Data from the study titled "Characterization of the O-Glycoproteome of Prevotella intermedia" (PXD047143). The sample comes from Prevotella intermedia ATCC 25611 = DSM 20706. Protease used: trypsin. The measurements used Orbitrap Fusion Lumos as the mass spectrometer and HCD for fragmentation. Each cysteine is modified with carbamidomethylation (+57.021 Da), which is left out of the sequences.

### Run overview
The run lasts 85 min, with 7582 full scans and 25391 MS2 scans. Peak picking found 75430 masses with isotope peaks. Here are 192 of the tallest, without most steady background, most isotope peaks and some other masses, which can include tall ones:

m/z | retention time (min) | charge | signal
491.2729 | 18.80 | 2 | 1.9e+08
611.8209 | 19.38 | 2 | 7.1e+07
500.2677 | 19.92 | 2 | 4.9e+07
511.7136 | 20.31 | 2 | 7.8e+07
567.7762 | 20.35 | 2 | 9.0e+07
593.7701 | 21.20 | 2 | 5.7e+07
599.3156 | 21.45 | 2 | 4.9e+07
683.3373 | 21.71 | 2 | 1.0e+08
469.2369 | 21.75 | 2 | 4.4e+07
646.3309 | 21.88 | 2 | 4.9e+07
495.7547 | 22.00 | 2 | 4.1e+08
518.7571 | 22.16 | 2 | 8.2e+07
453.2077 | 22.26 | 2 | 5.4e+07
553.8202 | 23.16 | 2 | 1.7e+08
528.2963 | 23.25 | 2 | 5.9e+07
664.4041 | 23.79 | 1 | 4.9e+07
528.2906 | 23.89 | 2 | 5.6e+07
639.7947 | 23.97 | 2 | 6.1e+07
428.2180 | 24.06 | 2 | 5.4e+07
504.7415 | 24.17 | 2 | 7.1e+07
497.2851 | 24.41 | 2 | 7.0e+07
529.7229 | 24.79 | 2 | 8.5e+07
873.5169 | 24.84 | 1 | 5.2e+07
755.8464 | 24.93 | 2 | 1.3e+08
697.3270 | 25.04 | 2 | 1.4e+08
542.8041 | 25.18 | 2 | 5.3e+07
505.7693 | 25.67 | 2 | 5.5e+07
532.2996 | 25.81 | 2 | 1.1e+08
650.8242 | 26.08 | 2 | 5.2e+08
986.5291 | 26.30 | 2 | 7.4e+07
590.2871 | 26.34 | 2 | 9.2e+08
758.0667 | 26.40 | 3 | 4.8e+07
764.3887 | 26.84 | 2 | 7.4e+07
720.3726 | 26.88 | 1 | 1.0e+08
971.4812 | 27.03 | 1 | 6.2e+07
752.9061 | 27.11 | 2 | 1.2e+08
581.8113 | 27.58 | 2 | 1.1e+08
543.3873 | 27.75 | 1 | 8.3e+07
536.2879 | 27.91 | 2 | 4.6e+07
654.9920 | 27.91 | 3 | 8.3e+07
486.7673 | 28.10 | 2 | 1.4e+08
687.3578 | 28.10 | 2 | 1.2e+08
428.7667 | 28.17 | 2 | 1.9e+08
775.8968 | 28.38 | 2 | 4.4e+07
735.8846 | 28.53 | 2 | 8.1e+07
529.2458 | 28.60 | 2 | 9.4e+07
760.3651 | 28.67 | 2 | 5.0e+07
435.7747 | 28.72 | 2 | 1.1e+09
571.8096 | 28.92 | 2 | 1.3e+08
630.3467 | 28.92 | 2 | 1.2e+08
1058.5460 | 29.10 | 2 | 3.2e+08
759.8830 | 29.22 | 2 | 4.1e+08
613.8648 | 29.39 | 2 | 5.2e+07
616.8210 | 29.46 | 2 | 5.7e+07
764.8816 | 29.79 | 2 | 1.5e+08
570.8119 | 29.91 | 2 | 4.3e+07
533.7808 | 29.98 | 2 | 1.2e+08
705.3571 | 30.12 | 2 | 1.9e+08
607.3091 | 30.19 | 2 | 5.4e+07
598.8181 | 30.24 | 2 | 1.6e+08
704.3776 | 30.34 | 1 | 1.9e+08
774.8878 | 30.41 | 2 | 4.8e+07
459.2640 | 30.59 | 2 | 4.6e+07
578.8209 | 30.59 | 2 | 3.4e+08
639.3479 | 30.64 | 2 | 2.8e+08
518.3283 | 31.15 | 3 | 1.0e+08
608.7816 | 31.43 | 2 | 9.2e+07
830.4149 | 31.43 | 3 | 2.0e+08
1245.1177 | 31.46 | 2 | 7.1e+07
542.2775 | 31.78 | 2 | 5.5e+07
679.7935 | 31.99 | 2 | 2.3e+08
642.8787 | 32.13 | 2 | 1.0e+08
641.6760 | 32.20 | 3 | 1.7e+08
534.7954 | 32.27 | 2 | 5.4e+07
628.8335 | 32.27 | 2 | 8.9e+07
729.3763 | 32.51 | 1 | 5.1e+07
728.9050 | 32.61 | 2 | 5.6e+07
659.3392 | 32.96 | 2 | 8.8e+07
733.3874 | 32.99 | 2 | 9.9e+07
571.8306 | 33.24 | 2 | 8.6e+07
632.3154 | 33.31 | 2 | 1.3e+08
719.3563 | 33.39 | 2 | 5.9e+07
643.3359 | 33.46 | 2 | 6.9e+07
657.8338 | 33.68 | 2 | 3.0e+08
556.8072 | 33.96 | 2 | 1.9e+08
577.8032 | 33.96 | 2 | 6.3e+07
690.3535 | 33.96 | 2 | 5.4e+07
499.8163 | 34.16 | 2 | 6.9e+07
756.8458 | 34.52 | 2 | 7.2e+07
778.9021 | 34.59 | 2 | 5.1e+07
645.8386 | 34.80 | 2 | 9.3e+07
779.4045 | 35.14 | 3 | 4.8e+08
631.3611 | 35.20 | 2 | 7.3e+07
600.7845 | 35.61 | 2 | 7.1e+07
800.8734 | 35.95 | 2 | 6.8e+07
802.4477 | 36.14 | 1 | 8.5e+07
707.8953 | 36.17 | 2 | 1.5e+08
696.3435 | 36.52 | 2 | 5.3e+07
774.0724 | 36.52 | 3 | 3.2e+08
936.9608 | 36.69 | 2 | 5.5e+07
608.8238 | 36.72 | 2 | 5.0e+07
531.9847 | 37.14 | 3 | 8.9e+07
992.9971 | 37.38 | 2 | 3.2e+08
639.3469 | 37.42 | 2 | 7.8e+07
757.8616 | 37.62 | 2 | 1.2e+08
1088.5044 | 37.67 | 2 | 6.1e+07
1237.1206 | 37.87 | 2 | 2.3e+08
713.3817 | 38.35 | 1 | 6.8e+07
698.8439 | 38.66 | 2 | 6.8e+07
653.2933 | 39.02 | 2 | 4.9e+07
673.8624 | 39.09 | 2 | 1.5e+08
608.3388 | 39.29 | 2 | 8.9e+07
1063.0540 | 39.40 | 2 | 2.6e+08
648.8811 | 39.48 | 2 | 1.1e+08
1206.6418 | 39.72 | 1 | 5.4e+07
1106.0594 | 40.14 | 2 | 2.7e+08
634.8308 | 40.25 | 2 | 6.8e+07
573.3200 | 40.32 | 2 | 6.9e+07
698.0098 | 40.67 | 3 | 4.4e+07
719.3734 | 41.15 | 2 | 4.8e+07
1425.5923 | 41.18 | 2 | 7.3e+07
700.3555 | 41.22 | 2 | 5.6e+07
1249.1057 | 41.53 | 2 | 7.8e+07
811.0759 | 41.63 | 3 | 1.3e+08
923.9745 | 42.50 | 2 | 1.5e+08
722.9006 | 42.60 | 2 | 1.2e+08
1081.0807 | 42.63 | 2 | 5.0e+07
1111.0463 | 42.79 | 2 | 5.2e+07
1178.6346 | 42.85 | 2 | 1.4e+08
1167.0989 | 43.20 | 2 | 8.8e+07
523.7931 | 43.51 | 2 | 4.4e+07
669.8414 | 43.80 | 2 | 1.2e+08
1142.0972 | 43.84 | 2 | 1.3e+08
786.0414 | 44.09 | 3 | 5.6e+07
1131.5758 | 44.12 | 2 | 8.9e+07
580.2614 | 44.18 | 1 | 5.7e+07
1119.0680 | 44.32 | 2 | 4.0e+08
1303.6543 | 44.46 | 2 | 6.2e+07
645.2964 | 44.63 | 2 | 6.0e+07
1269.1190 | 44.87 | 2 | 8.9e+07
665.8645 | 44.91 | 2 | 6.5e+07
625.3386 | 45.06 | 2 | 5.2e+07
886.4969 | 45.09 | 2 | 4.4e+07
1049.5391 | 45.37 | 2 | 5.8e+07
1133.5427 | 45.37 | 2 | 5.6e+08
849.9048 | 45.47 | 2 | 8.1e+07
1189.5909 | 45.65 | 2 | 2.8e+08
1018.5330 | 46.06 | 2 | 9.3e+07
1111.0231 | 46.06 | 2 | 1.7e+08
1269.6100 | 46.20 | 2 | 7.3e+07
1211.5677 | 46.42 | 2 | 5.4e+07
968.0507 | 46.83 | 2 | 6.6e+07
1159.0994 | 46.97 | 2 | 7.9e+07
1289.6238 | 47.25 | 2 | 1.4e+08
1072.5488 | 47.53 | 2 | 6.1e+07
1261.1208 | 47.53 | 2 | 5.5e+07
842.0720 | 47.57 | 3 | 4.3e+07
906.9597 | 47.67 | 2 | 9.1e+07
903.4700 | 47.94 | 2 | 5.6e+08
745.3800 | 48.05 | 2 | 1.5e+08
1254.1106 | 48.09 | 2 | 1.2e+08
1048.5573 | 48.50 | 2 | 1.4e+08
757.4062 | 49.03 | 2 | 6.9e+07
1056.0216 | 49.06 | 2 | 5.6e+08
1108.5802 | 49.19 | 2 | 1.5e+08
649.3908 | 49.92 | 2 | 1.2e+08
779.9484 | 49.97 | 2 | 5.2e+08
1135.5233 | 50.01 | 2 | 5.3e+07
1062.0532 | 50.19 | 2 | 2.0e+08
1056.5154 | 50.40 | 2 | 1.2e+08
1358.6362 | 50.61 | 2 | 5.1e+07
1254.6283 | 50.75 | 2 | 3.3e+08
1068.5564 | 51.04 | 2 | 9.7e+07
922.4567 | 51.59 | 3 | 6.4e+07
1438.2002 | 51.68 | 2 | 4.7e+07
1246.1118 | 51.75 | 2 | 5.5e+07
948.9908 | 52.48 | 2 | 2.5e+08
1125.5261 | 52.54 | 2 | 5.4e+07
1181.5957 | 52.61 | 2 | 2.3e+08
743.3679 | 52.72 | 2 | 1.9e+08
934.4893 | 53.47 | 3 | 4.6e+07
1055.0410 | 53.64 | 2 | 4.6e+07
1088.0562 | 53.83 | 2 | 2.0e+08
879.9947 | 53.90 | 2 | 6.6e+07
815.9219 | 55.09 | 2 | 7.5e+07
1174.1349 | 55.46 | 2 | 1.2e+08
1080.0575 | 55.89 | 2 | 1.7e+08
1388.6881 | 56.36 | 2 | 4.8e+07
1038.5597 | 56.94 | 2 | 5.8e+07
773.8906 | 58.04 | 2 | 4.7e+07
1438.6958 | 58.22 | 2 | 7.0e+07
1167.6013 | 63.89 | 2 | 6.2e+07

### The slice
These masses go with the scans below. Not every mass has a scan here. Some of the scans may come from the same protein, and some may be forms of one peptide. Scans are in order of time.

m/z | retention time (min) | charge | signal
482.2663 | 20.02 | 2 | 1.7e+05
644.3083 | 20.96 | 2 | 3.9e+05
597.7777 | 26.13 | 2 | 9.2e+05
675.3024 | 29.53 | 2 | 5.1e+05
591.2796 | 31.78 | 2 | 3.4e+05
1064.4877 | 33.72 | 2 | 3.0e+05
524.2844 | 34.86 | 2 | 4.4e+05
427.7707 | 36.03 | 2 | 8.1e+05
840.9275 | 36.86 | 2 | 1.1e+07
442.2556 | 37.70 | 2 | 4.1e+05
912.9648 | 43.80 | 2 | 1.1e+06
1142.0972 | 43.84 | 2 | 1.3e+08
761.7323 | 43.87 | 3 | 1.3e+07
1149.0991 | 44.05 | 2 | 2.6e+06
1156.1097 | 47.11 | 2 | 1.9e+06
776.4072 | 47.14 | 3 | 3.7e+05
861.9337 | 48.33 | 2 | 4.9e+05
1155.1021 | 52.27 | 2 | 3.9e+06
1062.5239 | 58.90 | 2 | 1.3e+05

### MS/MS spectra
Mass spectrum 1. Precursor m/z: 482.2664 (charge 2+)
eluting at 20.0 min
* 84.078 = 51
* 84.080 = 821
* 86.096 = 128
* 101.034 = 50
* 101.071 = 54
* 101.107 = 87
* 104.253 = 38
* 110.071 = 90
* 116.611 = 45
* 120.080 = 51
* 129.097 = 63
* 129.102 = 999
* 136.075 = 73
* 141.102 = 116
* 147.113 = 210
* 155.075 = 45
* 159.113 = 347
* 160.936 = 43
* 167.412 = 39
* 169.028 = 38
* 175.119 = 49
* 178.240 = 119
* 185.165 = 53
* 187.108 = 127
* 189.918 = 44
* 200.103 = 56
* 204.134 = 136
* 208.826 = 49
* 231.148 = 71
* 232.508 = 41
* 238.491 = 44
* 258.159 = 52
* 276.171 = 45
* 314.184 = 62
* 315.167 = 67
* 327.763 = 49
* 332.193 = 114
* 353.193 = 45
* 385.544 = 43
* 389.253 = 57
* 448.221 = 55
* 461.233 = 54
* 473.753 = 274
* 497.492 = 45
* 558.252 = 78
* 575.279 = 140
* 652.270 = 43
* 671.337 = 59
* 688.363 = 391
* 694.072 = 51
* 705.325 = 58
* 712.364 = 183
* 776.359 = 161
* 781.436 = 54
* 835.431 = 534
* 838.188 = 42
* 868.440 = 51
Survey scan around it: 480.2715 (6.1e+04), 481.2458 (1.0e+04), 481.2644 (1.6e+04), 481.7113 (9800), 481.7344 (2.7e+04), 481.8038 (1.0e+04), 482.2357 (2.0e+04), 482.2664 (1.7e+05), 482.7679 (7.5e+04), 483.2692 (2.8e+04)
Possible sequences:
#1 KFLNEQGK, probability 0.99
Protein: Small ribosomal subunit protein bS18 (rpsR, A0A0H5B4G3)
Matched peaks: 84.080 (immonium K-NH3); 86.096 (immonium L/I); 101.071 (immonium Q); 101.107 (a1); 120.080 (immonium F); 129.102 (y1-H2O); 147.113 (y1); 187.108 (y2-NH3); 204.134 (y2); 258.159 (b2-H2O); 276.171 (b2); 314.184 (y3-H2O); 315.167 (y3-NH3); 332.193 (y3); 389.253 (b3); 461.233 (y4); 473.753 (prec-NH3²⁺); 558.252 (y5-NH3); 575.279 (y5); 671.337 (y6-NH3); 688.363 (y6); 835.431 (y7)

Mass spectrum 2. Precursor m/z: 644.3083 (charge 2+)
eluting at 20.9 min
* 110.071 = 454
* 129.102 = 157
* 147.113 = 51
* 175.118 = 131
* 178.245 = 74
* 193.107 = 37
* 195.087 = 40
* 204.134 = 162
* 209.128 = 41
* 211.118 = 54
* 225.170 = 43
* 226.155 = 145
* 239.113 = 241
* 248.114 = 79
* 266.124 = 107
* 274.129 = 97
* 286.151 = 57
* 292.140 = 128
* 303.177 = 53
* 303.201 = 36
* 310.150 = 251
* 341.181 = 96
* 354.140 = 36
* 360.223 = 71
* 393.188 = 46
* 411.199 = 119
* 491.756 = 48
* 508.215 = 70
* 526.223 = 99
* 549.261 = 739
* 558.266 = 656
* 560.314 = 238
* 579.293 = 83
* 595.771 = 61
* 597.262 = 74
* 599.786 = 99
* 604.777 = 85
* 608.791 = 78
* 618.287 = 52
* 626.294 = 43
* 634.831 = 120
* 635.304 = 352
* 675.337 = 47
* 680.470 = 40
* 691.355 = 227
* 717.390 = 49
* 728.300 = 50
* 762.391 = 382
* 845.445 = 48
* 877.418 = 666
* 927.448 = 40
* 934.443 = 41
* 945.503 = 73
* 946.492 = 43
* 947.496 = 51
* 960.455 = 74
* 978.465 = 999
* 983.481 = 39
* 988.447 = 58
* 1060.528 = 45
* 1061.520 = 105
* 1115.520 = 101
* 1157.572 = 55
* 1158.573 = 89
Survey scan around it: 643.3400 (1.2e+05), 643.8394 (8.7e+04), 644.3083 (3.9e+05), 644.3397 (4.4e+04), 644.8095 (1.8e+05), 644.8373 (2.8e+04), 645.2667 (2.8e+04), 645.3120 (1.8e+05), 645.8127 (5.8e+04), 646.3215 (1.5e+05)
Possible sequences:
#1 ATHTDAMGSIQR, probability 0.99
Protein: Sugar transferase (CTI18_06615, A0A2G8IBW2)
Matched peaks: 110.071 (immonium H); 175.118 (y1); 211.118 (int TH-CO); 239.113 (int TH); 286.151 (y2-NH3); 292.140 (b3-H2O); 303.177 (y2); 310.150 (b3); 354.140 (int HTD); 393.188 (b4-H2O); 411.199 (b4); 508.215 (b5-H2O); 526.223 (b5); 549.261 (y10-H2O²⁺); 558.266 (y10²⁺); 560.314 (y5); 597.262 (b6); 599.786 (y11-H2O²⁺); 608.791 (y11²⁺); 635.304 (prec-H2O²⁺); 691.355 (y6); 728.300 (b7); 762.391 (y7); 877.418 (y8); 960.455 (y9-H2O); 978.465 (y9); 1115.520 (y10)

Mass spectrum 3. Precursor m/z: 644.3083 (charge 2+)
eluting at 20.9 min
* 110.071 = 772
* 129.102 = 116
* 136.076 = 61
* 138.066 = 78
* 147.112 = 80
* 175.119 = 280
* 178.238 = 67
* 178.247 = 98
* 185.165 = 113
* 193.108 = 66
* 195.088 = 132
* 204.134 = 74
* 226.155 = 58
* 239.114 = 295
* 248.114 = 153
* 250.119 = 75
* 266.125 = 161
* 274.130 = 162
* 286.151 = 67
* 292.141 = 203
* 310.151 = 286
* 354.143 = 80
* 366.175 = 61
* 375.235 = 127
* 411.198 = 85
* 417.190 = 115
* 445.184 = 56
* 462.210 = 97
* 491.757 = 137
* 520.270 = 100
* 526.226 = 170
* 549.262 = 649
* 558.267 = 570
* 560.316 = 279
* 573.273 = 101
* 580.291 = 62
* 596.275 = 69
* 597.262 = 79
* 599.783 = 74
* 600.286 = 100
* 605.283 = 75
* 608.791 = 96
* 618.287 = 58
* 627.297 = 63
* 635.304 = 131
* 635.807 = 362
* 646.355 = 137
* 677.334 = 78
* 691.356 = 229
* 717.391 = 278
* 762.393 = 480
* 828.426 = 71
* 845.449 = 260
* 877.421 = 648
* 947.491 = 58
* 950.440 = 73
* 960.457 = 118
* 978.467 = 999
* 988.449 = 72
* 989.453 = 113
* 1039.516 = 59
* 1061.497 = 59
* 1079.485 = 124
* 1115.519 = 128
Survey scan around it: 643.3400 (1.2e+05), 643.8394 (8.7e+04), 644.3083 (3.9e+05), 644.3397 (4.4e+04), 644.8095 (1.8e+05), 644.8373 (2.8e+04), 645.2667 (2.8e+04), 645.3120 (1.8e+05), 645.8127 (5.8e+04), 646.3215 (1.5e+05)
Same precursor as scan 2 and at about the same time. Shared peaks include that scan's y5, y6, y7, y8, y9, y10, y10²⁺ and y11²⁺.
Possible sequences:
#1 ATHTDAMGSIQR, probability 0.99
Protein: Sugar transferase (CTI18_06615, A0A2G8IBW2)
Matched peaks: 110.071 (immonium H); 175.119 (y1); 239.114 (int TH); 286.151 (y2-NH3); 292.141 (b3-H2O); 310.151 (b3); 354.143 (int HTD); 411.198 (b4); 526.226 (b5); 549.262 (y10-H2O²⁺); 558.267 (y10²⁺); 560.316 (y5); 597.262 (b6); 599.783 (y11-H2O²⁺); 600.286 (y11-H2O²⁺ M+1); 608.791 (y11²⁺); 635.304 (prec-H2O²⁺); 691.356 (y6); 762.393 (y7); 877.421 (y8); 960.457 (y9-H2O); 978.467 (y9); 1115.519 (y10)

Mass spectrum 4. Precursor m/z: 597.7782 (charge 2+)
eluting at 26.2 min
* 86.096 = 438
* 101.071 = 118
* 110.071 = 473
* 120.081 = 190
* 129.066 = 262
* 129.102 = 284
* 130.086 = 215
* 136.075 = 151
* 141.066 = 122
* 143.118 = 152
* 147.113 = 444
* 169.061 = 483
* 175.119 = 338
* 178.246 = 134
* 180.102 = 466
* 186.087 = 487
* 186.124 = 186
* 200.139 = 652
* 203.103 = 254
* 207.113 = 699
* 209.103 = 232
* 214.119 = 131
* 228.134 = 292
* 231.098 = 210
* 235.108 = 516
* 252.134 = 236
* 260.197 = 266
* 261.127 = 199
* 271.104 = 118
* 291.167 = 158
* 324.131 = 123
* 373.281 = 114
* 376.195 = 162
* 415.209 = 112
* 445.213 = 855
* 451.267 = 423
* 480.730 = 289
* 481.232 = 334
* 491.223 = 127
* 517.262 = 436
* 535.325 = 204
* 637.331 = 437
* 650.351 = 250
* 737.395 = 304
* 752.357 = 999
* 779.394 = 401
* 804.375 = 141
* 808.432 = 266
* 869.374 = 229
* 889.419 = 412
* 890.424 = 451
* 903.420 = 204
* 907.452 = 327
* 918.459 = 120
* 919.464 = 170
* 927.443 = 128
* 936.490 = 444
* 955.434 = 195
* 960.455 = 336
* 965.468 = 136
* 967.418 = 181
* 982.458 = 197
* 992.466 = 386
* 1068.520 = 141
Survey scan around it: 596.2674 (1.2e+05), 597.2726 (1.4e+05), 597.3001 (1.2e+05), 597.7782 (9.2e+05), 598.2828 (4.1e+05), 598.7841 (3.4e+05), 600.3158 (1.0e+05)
Possible sequences:
#1 SFAHDADLYR, probability 0.99
Protein: Dihydrolipoyl dehydrogenase (lpdA, A0AAJ3VC77)
Matched peaks: 86.096 (immonium L/I); 110.071 (immonium H); 120.081 (immonium F); 136.075 (immonium Y); 175.119 (y1); 207.113 (a2); 235.108 (b2); 324.131 (int AHD); 445.213 (y7²⁺); 451.267 (y3); 480.730 (y8²⁺); 481.232 (y8²⁺ M+1); 637.331 (y5); 752.357 (y6); 889.419 (y7); 890.424 (y7 M+1); 960.455 (y8)

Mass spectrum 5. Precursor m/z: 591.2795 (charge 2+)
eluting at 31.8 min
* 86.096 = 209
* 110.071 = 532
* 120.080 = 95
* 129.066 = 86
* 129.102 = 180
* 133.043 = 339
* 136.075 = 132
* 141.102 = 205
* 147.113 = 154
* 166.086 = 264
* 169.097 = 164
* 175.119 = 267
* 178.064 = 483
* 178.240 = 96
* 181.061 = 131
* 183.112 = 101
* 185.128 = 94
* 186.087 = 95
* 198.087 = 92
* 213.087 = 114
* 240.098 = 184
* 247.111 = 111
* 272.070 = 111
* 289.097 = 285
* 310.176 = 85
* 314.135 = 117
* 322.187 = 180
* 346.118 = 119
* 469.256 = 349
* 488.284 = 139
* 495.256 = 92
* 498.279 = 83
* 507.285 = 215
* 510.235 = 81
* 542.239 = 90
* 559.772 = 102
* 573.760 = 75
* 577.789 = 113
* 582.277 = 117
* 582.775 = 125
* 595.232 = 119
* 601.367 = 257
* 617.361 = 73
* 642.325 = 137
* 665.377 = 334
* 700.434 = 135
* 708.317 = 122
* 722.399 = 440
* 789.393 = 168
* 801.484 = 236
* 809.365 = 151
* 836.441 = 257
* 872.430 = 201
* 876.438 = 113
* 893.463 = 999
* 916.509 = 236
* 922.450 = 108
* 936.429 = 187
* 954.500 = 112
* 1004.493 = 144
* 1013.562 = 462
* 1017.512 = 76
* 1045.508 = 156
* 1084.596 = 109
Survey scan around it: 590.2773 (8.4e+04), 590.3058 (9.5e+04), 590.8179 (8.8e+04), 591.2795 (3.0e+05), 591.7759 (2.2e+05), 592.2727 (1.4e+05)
Possible sequences:
#1 CQGNGPVFFR, probability 0.99
Protein: Sugar transferase (CTI18_06615, A0A2G8IBW2)
Matched peaks: 120.080 (immonium F); 133.043 (a1); 175.119 (y1); 272.070 (b2-NH3); 289.097 (b2); 322.187 (y2); 346.118 (b3); 469.256 (y3); 582.277 (prec-H2O²⁺); 582.775 (prec-H2O²⁺ M+1); 665.377 (y5); 722.399 (y6); 836.441 (y7); 876.438 (y8-NH3); 893.463 (y8); 1004.493 (y9-NH3)

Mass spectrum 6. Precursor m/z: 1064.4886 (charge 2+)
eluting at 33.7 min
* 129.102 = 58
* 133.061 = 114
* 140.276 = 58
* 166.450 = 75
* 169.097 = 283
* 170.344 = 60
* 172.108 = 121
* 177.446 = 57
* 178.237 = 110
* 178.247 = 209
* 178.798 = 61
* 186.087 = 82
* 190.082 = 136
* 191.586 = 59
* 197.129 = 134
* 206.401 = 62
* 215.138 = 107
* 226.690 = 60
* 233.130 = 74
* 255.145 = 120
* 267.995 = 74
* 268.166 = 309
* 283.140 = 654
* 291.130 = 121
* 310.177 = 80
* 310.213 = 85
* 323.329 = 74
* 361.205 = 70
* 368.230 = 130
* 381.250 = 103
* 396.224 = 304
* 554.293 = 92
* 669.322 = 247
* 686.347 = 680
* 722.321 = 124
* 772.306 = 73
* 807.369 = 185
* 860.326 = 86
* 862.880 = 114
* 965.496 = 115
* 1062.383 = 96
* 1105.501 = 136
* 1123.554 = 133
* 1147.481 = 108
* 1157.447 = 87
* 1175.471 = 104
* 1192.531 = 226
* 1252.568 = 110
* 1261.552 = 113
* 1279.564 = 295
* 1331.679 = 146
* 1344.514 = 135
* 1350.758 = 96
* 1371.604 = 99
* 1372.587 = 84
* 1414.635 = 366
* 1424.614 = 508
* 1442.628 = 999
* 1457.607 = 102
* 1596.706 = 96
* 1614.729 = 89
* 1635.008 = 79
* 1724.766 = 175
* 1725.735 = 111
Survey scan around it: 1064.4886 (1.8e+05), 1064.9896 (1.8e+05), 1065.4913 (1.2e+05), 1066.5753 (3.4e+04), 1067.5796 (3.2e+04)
Possible sequences: unknown

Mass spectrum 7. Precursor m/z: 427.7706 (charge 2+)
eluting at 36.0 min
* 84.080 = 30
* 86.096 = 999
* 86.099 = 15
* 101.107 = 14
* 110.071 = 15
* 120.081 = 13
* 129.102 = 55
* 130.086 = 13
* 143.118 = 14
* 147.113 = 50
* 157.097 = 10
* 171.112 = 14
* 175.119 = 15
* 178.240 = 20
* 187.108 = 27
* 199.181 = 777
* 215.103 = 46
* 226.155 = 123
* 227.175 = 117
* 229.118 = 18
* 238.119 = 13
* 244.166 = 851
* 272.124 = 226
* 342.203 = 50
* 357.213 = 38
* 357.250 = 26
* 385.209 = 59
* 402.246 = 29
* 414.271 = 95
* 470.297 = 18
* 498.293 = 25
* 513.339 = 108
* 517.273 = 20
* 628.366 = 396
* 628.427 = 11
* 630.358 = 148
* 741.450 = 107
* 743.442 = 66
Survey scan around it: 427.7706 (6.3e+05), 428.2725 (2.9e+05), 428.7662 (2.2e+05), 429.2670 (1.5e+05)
Possible sequences:
#1 LIDVGLPK, probability 0.99
Protein: Uncharacterized protein (CTM50_05655, A0A2D3NB23)
Matched peaks: 84.080 (immonium K-NH3); 86.096 (immonium L/I); 101.107 (immonium K); 129.102 (y1-H2O); 130.086 (y1-NH3); 143.118 (int GL-CO); 147.113 (y1); 157.097 (int VG); 171.112 (int GL); 187.108 (int DV-CO); 199.181 (a2); 215.103 (int DV); 226.155 (y2-H2O); 227.175 (b2); 229.118 (int ID); 244.166 (y2); 272.124 (int DVG); 342.203 (b3); 357.250 (y3); 385.209 (int IDVG); 414.271 (y4); 470.297 (a5); 498.293 (b5); 513.339 (y5); 628.366 (y6); 741.450 (y7)
Looks chimeric with: ILLDNLR/2 at m/z 428.77, with 175.119 (y1); 402.246 (y3); 517.273 (y4); 630.358 (y5); 743.442 (y6)

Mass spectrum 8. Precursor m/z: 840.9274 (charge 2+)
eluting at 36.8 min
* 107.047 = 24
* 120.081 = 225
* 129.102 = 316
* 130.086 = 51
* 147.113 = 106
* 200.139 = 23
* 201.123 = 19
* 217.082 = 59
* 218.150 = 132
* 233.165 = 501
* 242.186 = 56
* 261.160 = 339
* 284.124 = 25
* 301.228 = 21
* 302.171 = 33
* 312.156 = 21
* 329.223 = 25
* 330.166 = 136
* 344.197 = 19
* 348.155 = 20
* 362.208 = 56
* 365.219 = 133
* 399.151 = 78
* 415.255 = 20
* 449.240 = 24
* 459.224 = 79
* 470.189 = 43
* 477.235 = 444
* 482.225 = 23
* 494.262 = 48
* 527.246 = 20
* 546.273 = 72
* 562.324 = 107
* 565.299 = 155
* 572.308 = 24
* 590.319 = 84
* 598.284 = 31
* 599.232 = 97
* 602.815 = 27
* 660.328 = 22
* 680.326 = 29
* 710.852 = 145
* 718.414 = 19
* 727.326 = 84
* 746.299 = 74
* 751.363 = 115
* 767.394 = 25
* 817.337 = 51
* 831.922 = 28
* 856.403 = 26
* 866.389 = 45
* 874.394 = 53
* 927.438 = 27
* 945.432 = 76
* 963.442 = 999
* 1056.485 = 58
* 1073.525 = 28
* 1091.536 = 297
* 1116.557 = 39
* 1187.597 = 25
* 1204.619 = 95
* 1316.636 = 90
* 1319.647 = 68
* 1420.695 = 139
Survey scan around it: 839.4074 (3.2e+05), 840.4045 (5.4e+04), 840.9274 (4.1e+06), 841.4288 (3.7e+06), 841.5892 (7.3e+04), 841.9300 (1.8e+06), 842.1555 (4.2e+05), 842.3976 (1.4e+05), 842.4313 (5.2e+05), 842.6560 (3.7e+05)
Possible sequences:
#1 FITDIKPDADAEFAK, probability 0.99
Protein: 3-phosphoglycerate dehydrogenase (CTM58_04520, A0A2M8TU09)
Matched peaks: 120.081 (immonium F); 129.102 (y1-H2O); 130.086 (y1-NH3); 147.113 (y1); 200.139 (y2-H2O); 201.123 (y2-NH3); 217.082 (int TD); 218.150 (y2); 233.165 (a2); 242.186 (int IK); 261.160 (b2); 284.124 (int PDA); 312.156 (int ITD-H2O); 330.166 (int ITD); 344.197 (b3-H2O); 348.155 (int AEF); 362.208 (b3); 365.219 (y3); 399.151 (int PDAD); 449.240 (a4); 459.224 (b4-H2O); 470.189 (int PDADA); 477.235 (b4); 482.225 (y9²⁺); 494.262 (y4); 546.273 (y10²⁺); 562.324 (a5); 565.299 (y5); 572.308 (b5-H2O); 590.319 (b5); 599.232 (int PDADAE); 602.815 (y11²⁺); 660.328 (y12²⁺); 680.326 (y6); 710.852 (y13²⁺); 718.414 (b6); 751.363 (y7); 767.394 (y14²⁺); 831.922 (prec-H2O²⁺); 866.389 (y8); 945.432 (y9-H2O); 963.442 (y9); 1073.525 (y10-H2O); 1091.536 (y10); 1116.557 (b10); 1187.597 (b11); 1204.619 (y11); 1316.636 (b12); 1319.647 (y12); 1420.695 (y13)

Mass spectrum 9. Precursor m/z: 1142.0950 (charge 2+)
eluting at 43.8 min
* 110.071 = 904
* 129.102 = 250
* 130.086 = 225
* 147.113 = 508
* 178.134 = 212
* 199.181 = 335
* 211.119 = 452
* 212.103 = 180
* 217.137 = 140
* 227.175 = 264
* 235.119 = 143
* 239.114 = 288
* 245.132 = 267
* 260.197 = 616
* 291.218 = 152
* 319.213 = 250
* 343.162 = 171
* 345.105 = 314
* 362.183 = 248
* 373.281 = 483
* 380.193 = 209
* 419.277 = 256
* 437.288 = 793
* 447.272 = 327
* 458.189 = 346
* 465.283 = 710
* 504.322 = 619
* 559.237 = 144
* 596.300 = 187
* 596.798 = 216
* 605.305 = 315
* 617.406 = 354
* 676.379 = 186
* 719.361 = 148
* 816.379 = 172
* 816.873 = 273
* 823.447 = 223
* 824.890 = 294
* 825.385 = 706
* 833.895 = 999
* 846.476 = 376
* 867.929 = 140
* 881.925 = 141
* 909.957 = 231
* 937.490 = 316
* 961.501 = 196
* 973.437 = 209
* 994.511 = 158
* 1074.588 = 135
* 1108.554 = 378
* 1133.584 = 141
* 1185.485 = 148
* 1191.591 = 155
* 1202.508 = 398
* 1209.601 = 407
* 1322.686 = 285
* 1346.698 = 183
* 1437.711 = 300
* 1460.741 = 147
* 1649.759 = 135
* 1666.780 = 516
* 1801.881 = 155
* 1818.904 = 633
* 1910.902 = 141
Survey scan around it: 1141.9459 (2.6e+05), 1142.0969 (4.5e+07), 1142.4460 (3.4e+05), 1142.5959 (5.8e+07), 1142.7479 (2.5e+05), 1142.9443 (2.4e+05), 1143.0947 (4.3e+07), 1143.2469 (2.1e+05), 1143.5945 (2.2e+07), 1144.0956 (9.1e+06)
Possible sequences:
#1 IITHPNFNGNTLDNDIMLIK, probability 0.99
Protein: Trypsin (P00761, Sus scrofa), a common contaminant
Matched peaks: 110.071 (immonium H); 129.102 (y1-H2O); 130.086 (y1-NH3); 147.113 (y1); 199.181 (a2); 211.119 (int TH-CO); 212.103 (int PN); 217.137 (int IM-CO); 227.175 (b2); 235.119 (int HP); 239.114 (int TH); 245.132 (int IM); 260.197 (y2); 343.162 (int LDN); 345.105 (int DND); 373.281 (y3); 437.288 (a4); 447.272 (b4-H2O); 458.189 (int LDND); 465.283 (b4); 504.322 (y4); 596.300 (b11-H2O²⁺); 596.798 (b11-NH3²⁺); 605.305 (b11²⁺); 617.406 (y5); 676.379 (b6); 719.361 (b13²⁺); 823.447 (b7); 824.890 (b15-H2O²⁺); 825.385 (b15-NH3²⁺); 833.895 (b15²⁺); 846.476 (y7); 881.925 (b16-NH3²⁺); 909.957 (y16²⁺); 937.490 (b8); 961.501 (y8); 994.511 (b9); 1074.588 (y9); 1108.554 (b10); 1133.584 (prec-NH3²⁺); 1191.591 (b11-H2O); 1209.601 (b11); 1322.686 (b12); 1346.698 (y12); 1437.711 (b13); 1460.741 (y13); 1649.759 (b15-NH3); 1666.780 (b15); 1801.881 (y16-NH3); 1818.904 (y16); 1910.902 (b17)

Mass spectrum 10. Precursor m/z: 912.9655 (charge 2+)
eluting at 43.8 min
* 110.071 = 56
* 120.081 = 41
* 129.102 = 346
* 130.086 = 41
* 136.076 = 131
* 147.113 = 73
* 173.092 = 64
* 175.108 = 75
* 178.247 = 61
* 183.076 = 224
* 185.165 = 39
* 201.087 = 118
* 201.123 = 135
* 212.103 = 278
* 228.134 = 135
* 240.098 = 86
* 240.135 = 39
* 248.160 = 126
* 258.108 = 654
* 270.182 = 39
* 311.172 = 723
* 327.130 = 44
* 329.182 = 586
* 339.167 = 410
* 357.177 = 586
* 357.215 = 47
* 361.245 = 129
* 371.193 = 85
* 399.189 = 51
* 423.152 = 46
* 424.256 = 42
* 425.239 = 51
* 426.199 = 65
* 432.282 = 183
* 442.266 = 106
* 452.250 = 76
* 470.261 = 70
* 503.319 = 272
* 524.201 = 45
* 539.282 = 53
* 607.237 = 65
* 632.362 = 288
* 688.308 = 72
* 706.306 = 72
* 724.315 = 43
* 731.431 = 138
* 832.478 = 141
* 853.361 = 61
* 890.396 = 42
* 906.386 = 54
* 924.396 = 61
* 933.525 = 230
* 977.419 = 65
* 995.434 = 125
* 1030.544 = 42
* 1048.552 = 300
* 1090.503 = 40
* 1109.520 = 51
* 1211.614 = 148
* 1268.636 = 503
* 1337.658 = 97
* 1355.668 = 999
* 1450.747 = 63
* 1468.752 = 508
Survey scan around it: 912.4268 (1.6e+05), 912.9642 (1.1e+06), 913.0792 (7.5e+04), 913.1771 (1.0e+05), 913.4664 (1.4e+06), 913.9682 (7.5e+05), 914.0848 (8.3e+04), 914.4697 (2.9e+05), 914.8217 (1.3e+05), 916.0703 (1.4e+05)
Possible sequences:
#1 EAGVISGYDTTVEAALTK, probability 0.99
Protein: asparaginase (CTI16_05535, A0A0S3UI49)
Matched peaks: 129.102 (y1-H2O); 130.086 (y1-NH3); 136.076 (immonium Y); 147.113 (y1); 173.092 (a2); 183.076 (b2-H2O); 201.087 (b2); 201.123 (int IS); 228.134 (int AGV); 240.098 (b3-H2O); 248.160 (y2); 258.108 (b3); 270.182 (int GVI); 329.182 (a4); 339.167 (b4-H2O); 357.177 (b4); 357.215 (int GVIS); 361.245 (y3); 371.193 (int VEAA); 423.152 (int SGYD); 432.282 (y4); 442.266 (a5); 452.250 (b5-H2O); 470.261 (b5); 503.319 (y5); 539.282 (b6-H2O); 632.362 (y6); 731.431 (y7); 832.478 (y8); 933.525 (y9); 1030.544 (y10-H2O); 1048.552 (y10); 1211.614 (y11); 1268.636 (y12); 1337.658 (y13-H2O); 1355.668 (y13); 1450.747 (y14-H2O); 1468.752 (y14)

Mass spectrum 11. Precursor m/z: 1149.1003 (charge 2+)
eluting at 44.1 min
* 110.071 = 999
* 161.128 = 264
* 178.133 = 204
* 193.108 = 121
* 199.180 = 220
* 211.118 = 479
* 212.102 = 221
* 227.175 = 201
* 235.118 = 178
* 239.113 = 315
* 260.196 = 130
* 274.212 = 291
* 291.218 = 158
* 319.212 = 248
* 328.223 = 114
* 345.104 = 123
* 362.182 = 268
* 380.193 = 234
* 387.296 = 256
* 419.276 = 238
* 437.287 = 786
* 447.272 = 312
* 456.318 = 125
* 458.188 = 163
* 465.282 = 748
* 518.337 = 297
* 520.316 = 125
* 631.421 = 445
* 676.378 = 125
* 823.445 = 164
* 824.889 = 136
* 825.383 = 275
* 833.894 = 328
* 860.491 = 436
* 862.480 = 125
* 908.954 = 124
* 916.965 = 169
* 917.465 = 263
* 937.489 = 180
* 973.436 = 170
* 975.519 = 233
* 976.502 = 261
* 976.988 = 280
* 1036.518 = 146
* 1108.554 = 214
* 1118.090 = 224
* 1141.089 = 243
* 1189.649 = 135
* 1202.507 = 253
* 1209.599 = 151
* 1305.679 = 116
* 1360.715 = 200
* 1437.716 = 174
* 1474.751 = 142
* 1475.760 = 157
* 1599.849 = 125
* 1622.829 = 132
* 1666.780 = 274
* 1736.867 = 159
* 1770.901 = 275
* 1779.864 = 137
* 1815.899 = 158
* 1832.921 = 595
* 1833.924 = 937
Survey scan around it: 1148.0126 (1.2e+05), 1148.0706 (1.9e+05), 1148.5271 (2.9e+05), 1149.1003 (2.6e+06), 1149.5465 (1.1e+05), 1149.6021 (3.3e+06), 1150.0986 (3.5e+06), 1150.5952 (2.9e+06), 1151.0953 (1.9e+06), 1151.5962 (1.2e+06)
Possible sequences: no confident match

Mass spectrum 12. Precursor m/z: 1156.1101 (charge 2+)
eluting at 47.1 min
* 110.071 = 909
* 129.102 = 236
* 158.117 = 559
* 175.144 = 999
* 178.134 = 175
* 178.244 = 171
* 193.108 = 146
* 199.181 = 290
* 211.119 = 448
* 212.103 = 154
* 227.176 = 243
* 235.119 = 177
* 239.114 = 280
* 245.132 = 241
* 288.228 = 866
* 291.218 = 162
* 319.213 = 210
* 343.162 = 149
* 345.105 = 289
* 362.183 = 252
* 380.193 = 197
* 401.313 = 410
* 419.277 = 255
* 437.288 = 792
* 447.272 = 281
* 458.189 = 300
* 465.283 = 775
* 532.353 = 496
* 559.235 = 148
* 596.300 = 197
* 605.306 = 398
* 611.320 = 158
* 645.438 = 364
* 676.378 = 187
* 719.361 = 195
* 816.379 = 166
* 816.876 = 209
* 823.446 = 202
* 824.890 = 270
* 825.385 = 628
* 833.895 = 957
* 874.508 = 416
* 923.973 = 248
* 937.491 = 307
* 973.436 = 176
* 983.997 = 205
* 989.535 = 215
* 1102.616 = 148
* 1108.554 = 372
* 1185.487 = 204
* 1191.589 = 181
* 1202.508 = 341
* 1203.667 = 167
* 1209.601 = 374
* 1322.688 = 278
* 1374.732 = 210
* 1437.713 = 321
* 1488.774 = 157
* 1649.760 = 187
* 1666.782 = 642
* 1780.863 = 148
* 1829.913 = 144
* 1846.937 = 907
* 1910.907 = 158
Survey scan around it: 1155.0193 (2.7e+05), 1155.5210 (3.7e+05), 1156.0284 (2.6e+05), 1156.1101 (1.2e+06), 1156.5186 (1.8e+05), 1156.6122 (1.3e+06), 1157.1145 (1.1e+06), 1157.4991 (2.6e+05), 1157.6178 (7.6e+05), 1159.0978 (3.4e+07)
Possible sequences: not identified

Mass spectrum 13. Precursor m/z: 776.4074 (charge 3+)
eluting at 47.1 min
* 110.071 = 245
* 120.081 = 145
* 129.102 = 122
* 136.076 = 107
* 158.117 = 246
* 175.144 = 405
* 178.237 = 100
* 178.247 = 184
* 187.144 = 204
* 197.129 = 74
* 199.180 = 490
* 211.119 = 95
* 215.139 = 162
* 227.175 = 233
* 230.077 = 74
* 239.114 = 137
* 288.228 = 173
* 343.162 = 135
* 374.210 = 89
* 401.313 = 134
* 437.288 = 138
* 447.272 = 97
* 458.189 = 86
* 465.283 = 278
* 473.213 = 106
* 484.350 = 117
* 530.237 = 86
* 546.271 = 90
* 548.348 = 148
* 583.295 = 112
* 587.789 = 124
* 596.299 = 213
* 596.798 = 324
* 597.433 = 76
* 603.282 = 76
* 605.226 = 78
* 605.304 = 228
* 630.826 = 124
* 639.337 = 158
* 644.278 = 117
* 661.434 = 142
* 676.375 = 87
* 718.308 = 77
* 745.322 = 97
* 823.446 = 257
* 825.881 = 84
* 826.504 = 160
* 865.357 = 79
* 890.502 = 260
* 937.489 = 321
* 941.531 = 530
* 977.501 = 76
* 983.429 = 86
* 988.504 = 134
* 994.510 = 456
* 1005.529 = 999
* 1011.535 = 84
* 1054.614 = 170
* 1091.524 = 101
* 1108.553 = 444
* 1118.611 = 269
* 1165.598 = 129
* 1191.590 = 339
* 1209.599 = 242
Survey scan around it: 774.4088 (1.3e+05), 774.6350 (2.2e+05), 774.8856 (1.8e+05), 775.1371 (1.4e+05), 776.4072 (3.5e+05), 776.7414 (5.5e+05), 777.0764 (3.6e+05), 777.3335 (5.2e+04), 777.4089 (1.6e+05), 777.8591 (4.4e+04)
Possible sequences: unknown

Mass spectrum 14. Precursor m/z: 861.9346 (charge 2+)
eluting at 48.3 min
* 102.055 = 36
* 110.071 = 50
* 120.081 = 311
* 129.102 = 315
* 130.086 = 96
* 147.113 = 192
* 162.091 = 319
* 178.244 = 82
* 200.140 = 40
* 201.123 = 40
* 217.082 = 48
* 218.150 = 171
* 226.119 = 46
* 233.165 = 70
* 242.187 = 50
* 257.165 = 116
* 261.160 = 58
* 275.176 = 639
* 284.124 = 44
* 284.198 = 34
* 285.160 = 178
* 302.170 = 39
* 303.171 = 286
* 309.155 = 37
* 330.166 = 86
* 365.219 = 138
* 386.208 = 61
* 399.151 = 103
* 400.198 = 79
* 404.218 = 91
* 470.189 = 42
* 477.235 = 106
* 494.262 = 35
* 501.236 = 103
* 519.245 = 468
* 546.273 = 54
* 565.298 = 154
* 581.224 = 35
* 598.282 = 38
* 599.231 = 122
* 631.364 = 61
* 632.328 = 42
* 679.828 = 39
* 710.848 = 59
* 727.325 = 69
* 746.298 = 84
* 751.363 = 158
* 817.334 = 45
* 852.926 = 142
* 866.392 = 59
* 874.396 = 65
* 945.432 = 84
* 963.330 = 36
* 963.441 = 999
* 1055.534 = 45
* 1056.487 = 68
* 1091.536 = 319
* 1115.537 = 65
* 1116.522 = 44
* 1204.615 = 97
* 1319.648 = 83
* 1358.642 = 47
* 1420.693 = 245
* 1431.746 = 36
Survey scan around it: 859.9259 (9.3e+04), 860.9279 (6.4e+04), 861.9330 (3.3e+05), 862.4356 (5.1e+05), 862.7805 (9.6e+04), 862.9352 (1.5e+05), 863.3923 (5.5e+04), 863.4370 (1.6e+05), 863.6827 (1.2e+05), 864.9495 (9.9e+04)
Against scan 8, the neutral mass is about 42.01 Da heavier. Shared peaks include scan 8's y8, y9, y10, y10²⁺, y11, y12, y13 and y13²⁺. Shifted by that mass: scan 8's b2 to 303.171, b3 to 404.218, b4 to 519.245, b5 to 632.328, b12 to 1358.642.
Possible sequences:
#1 [Acetyl]-FITDIKPDADAEFAK, probability 0.90
Protein: 3-phosphoglycerate dehydrogenase (CTM58_04520, A0A2M8TU09)
Matched peaks: 102.055 (immonium E); 120.081 (immonium F); 129.102 (y1-H2O); 130.086 (y1-NH3); 147.113 (y1); 162.091 (a1); 200.140 (y2-H2O); 201.123 (y2-NH3); 217.082 (int TD); 218.150 (y2); 242.187 (int IK); 275.176 (a2); 284.124 (int PDA); 285.160 (b2-H2O); 303.171 (b2); 330.166 (int ITD); 365.219 (y3); 386.208 (b3-H2O); 399.151 (int PDAD); 404.218 (b3); 470.189 (int PDADA); 477.235 (y4-NH3); 494.262 (y4); 501.236 (b4-H2O); 519.245 (b4); 546.273 (y10²⁺); 565.298 (y5); 599.231 (int PDADAE); 632.328 (b5); 679.828 (b12²⁺); 710.848 (y13²⁺); 751.363 (y7); 852.926 (prec-H2O²⁺); 866.392 (y8); 945.432 (y9-H2O); 963.441 (y9); 1091.536 (y10); 1204.615 (y11); 1319.648 (y12); 1358.642 (b12); 1420.693 (y13)

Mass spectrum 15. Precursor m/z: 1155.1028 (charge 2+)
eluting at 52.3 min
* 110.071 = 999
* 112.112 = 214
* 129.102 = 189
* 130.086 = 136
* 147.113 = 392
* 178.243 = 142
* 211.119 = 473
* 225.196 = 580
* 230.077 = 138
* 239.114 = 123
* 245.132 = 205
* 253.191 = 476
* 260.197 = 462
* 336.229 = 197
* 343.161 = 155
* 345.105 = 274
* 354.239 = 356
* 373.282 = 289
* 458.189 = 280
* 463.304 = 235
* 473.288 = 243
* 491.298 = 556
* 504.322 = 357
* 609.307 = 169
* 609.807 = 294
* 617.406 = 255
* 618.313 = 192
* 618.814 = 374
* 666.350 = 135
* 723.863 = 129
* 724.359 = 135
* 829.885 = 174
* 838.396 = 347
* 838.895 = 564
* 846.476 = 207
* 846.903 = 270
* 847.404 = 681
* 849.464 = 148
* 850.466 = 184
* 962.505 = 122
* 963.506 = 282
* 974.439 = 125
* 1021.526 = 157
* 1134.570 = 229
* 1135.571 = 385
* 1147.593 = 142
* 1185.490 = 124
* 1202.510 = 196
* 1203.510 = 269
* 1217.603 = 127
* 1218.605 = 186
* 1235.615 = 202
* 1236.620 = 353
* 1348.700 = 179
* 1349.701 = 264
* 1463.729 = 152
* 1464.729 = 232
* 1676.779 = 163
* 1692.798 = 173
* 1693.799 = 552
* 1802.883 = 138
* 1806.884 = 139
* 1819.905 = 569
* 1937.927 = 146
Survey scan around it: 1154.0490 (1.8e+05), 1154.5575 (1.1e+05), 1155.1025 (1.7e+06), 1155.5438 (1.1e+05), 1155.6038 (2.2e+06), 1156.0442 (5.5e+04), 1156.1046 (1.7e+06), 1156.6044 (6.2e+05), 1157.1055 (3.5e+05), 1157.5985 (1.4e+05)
Compared with scan 9, this peptide measures about 26.02 Da heavier. Recurring here: scan 9's y1, y2, y3, y4, y5 and y7. Shifted by that mass: that scan's b2 to 253.191, b4 to 491.298, b7 to 849.464, b8 to 963.506, b10 to 1134.570.
Possible sequences:
#1 [Delta:H(2)C(2)]-IITHPNFNGNTLDNDIMLIK, probability 0.50
Protein: Trypsin (P00761, Sus scrofa), a common contaminant, if the peptide is right
Matched peaks: 110.071 (immonium H); 112.112 (a1); 129.102 (y1-H2O); 130.086 (y1-NH3); 147.113 (y1); 211.119 (int TH-CO); 225.196 (a2); 230.077 (int DN); 239.114 (int TH); 245.132 (int IM); 253.191 (b2); 260.197 (y2); 336.229 (b3-H2O); 343.161 (int LDN); 345.105 (int DND); 354.239 (b3); 373.282 (y3); 458.189 (int LDND); 463.304 (a4); 473.288 (b4-H2O); 491.298 (b4); 504.322 (y4); 609.307 (b11-H2O²⁺); 617.406 (y5); 618.313 (b11²⁺); 838.396 (b15-NH3²⁺); 838.895 (b15-NH3²⁺ M+1); 846.476 (y7); 846.903 (b15²⁺); 849.464 (b7); 963.506 (b8); 1134.570 (b10); 1217.603 (b11-H2O); 1218.605 (b11-H2O M+1); 1235.615 (b11); 1348.700 (b12); 1349.701 (b12 M+1); 1463.729 (b13); 1464.729 (b13 M+1); 1692.798 (b15)

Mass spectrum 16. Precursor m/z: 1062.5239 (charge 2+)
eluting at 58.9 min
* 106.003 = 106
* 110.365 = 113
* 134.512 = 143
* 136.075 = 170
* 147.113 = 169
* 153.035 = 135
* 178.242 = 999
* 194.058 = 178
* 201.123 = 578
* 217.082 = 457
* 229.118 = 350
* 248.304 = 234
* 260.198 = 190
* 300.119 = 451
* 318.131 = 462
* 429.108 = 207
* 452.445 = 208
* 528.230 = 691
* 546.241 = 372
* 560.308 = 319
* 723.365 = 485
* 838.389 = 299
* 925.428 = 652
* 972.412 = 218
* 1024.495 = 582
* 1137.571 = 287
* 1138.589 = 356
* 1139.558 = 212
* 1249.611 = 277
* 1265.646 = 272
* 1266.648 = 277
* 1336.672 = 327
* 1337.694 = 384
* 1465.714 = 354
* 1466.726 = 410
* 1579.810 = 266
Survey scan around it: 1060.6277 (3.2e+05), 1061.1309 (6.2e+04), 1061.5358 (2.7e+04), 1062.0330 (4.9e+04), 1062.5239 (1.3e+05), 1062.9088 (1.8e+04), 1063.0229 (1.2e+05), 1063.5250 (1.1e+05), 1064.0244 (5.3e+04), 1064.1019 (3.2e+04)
Possible sequences:
#1 DISETIEAQIVSDYNDALK, probability 0.99
Protein: DUF4954 domain-containing protein (PI172_0811, A0AAD1F6X2)
Matched peaks: 136.075 (immonium Y); 147.113 (y1); 201.123 (a2); 217.082 (int SE); 229.118 (b2); 260.198 (y2); 300.119 (int SET-H2O); 318.131 (int SET); 528.230 (b5-H2O); 546.241 (b5); 560.308 (y5); 723.365 (y6); 838.389 (y7); 925.428 (y8); 1024.495 (y9); 1137.571 (y10); 1265.646 (y11); 1266.648 (y11 M+1); 1336.672 (y12); 1465.714 (y13); 1466.726 (y13 M+1)

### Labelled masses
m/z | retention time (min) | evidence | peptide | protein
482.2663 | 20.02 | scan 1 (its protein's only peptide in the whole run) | KFLNEQGK | rpsR (rests on one peptide)
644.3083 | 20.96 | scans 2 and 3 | ATHTDAMGSIQR | Sugar transferase (A0A2G8IBW2)
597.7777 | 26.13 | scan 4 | SFAHDADLYR | lpdA
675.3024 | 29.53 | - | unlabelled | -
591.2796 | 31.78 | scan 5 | CQGNGPVFFR | Sugar transferase (A0A2G8IBW2)
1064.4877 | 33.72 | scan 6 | unlabelled | -
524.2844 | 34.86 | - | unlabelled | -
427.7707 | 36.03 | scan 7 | LIDVGLPK | Uncharacterized protein (A0A2D3NB23)
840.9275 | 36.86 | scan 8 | FITDIKPDADAEFAK | 3-phosphoglycerate dehydrogenase (A0A2M8TU09)
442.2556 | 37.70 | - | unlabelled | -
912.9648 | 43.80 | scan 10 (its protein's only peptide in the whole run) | EAGVISGYDTTVEAALTK | asparaginase (A0A0S3UI49) (rests on one peptide)
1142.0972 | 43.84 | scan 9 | IITHPNFNGNTLDNDIMLIK | Trypsin (P00761) of Sus scrofa, a contaminant
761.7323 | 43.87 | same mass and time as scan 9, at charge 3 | IITHPNFNGNTLDNDIMLIK | Trypsin (P00761) of Sus scrofa, a contaminant
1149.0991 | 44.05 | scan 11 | unlabelled | -
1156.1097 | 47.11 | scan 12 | unlabelled | -
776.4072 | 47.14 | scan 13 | unlabelled | -
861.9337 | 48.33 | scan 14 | [Acetyl]-FITDIKPDADAEFAK | 3-phosphoglycerate dehydrogenase (A0A2M8TU09)
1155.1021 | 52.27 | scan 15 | [Delta:H(2)C(2)]-IITHPNFNGNTLDNDIMLIK (uncertain) | Trypsin (P00761) of Sus scrofa, a contaminant, if the peptide is right
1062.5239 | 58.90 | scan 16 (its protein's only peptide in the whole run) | DISETIEAQIVSDYNDALK | DUF4954 domain-containing protein (A0AAD1F6X2) (rests on one peptide)

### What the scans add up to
- Scans 2, 3 and 5: 2 peptides of Sugar transferase (CTI18_06615, A0A2G8IBW2). These scans cover residues 4-15 and 46-55 of its 206 residues.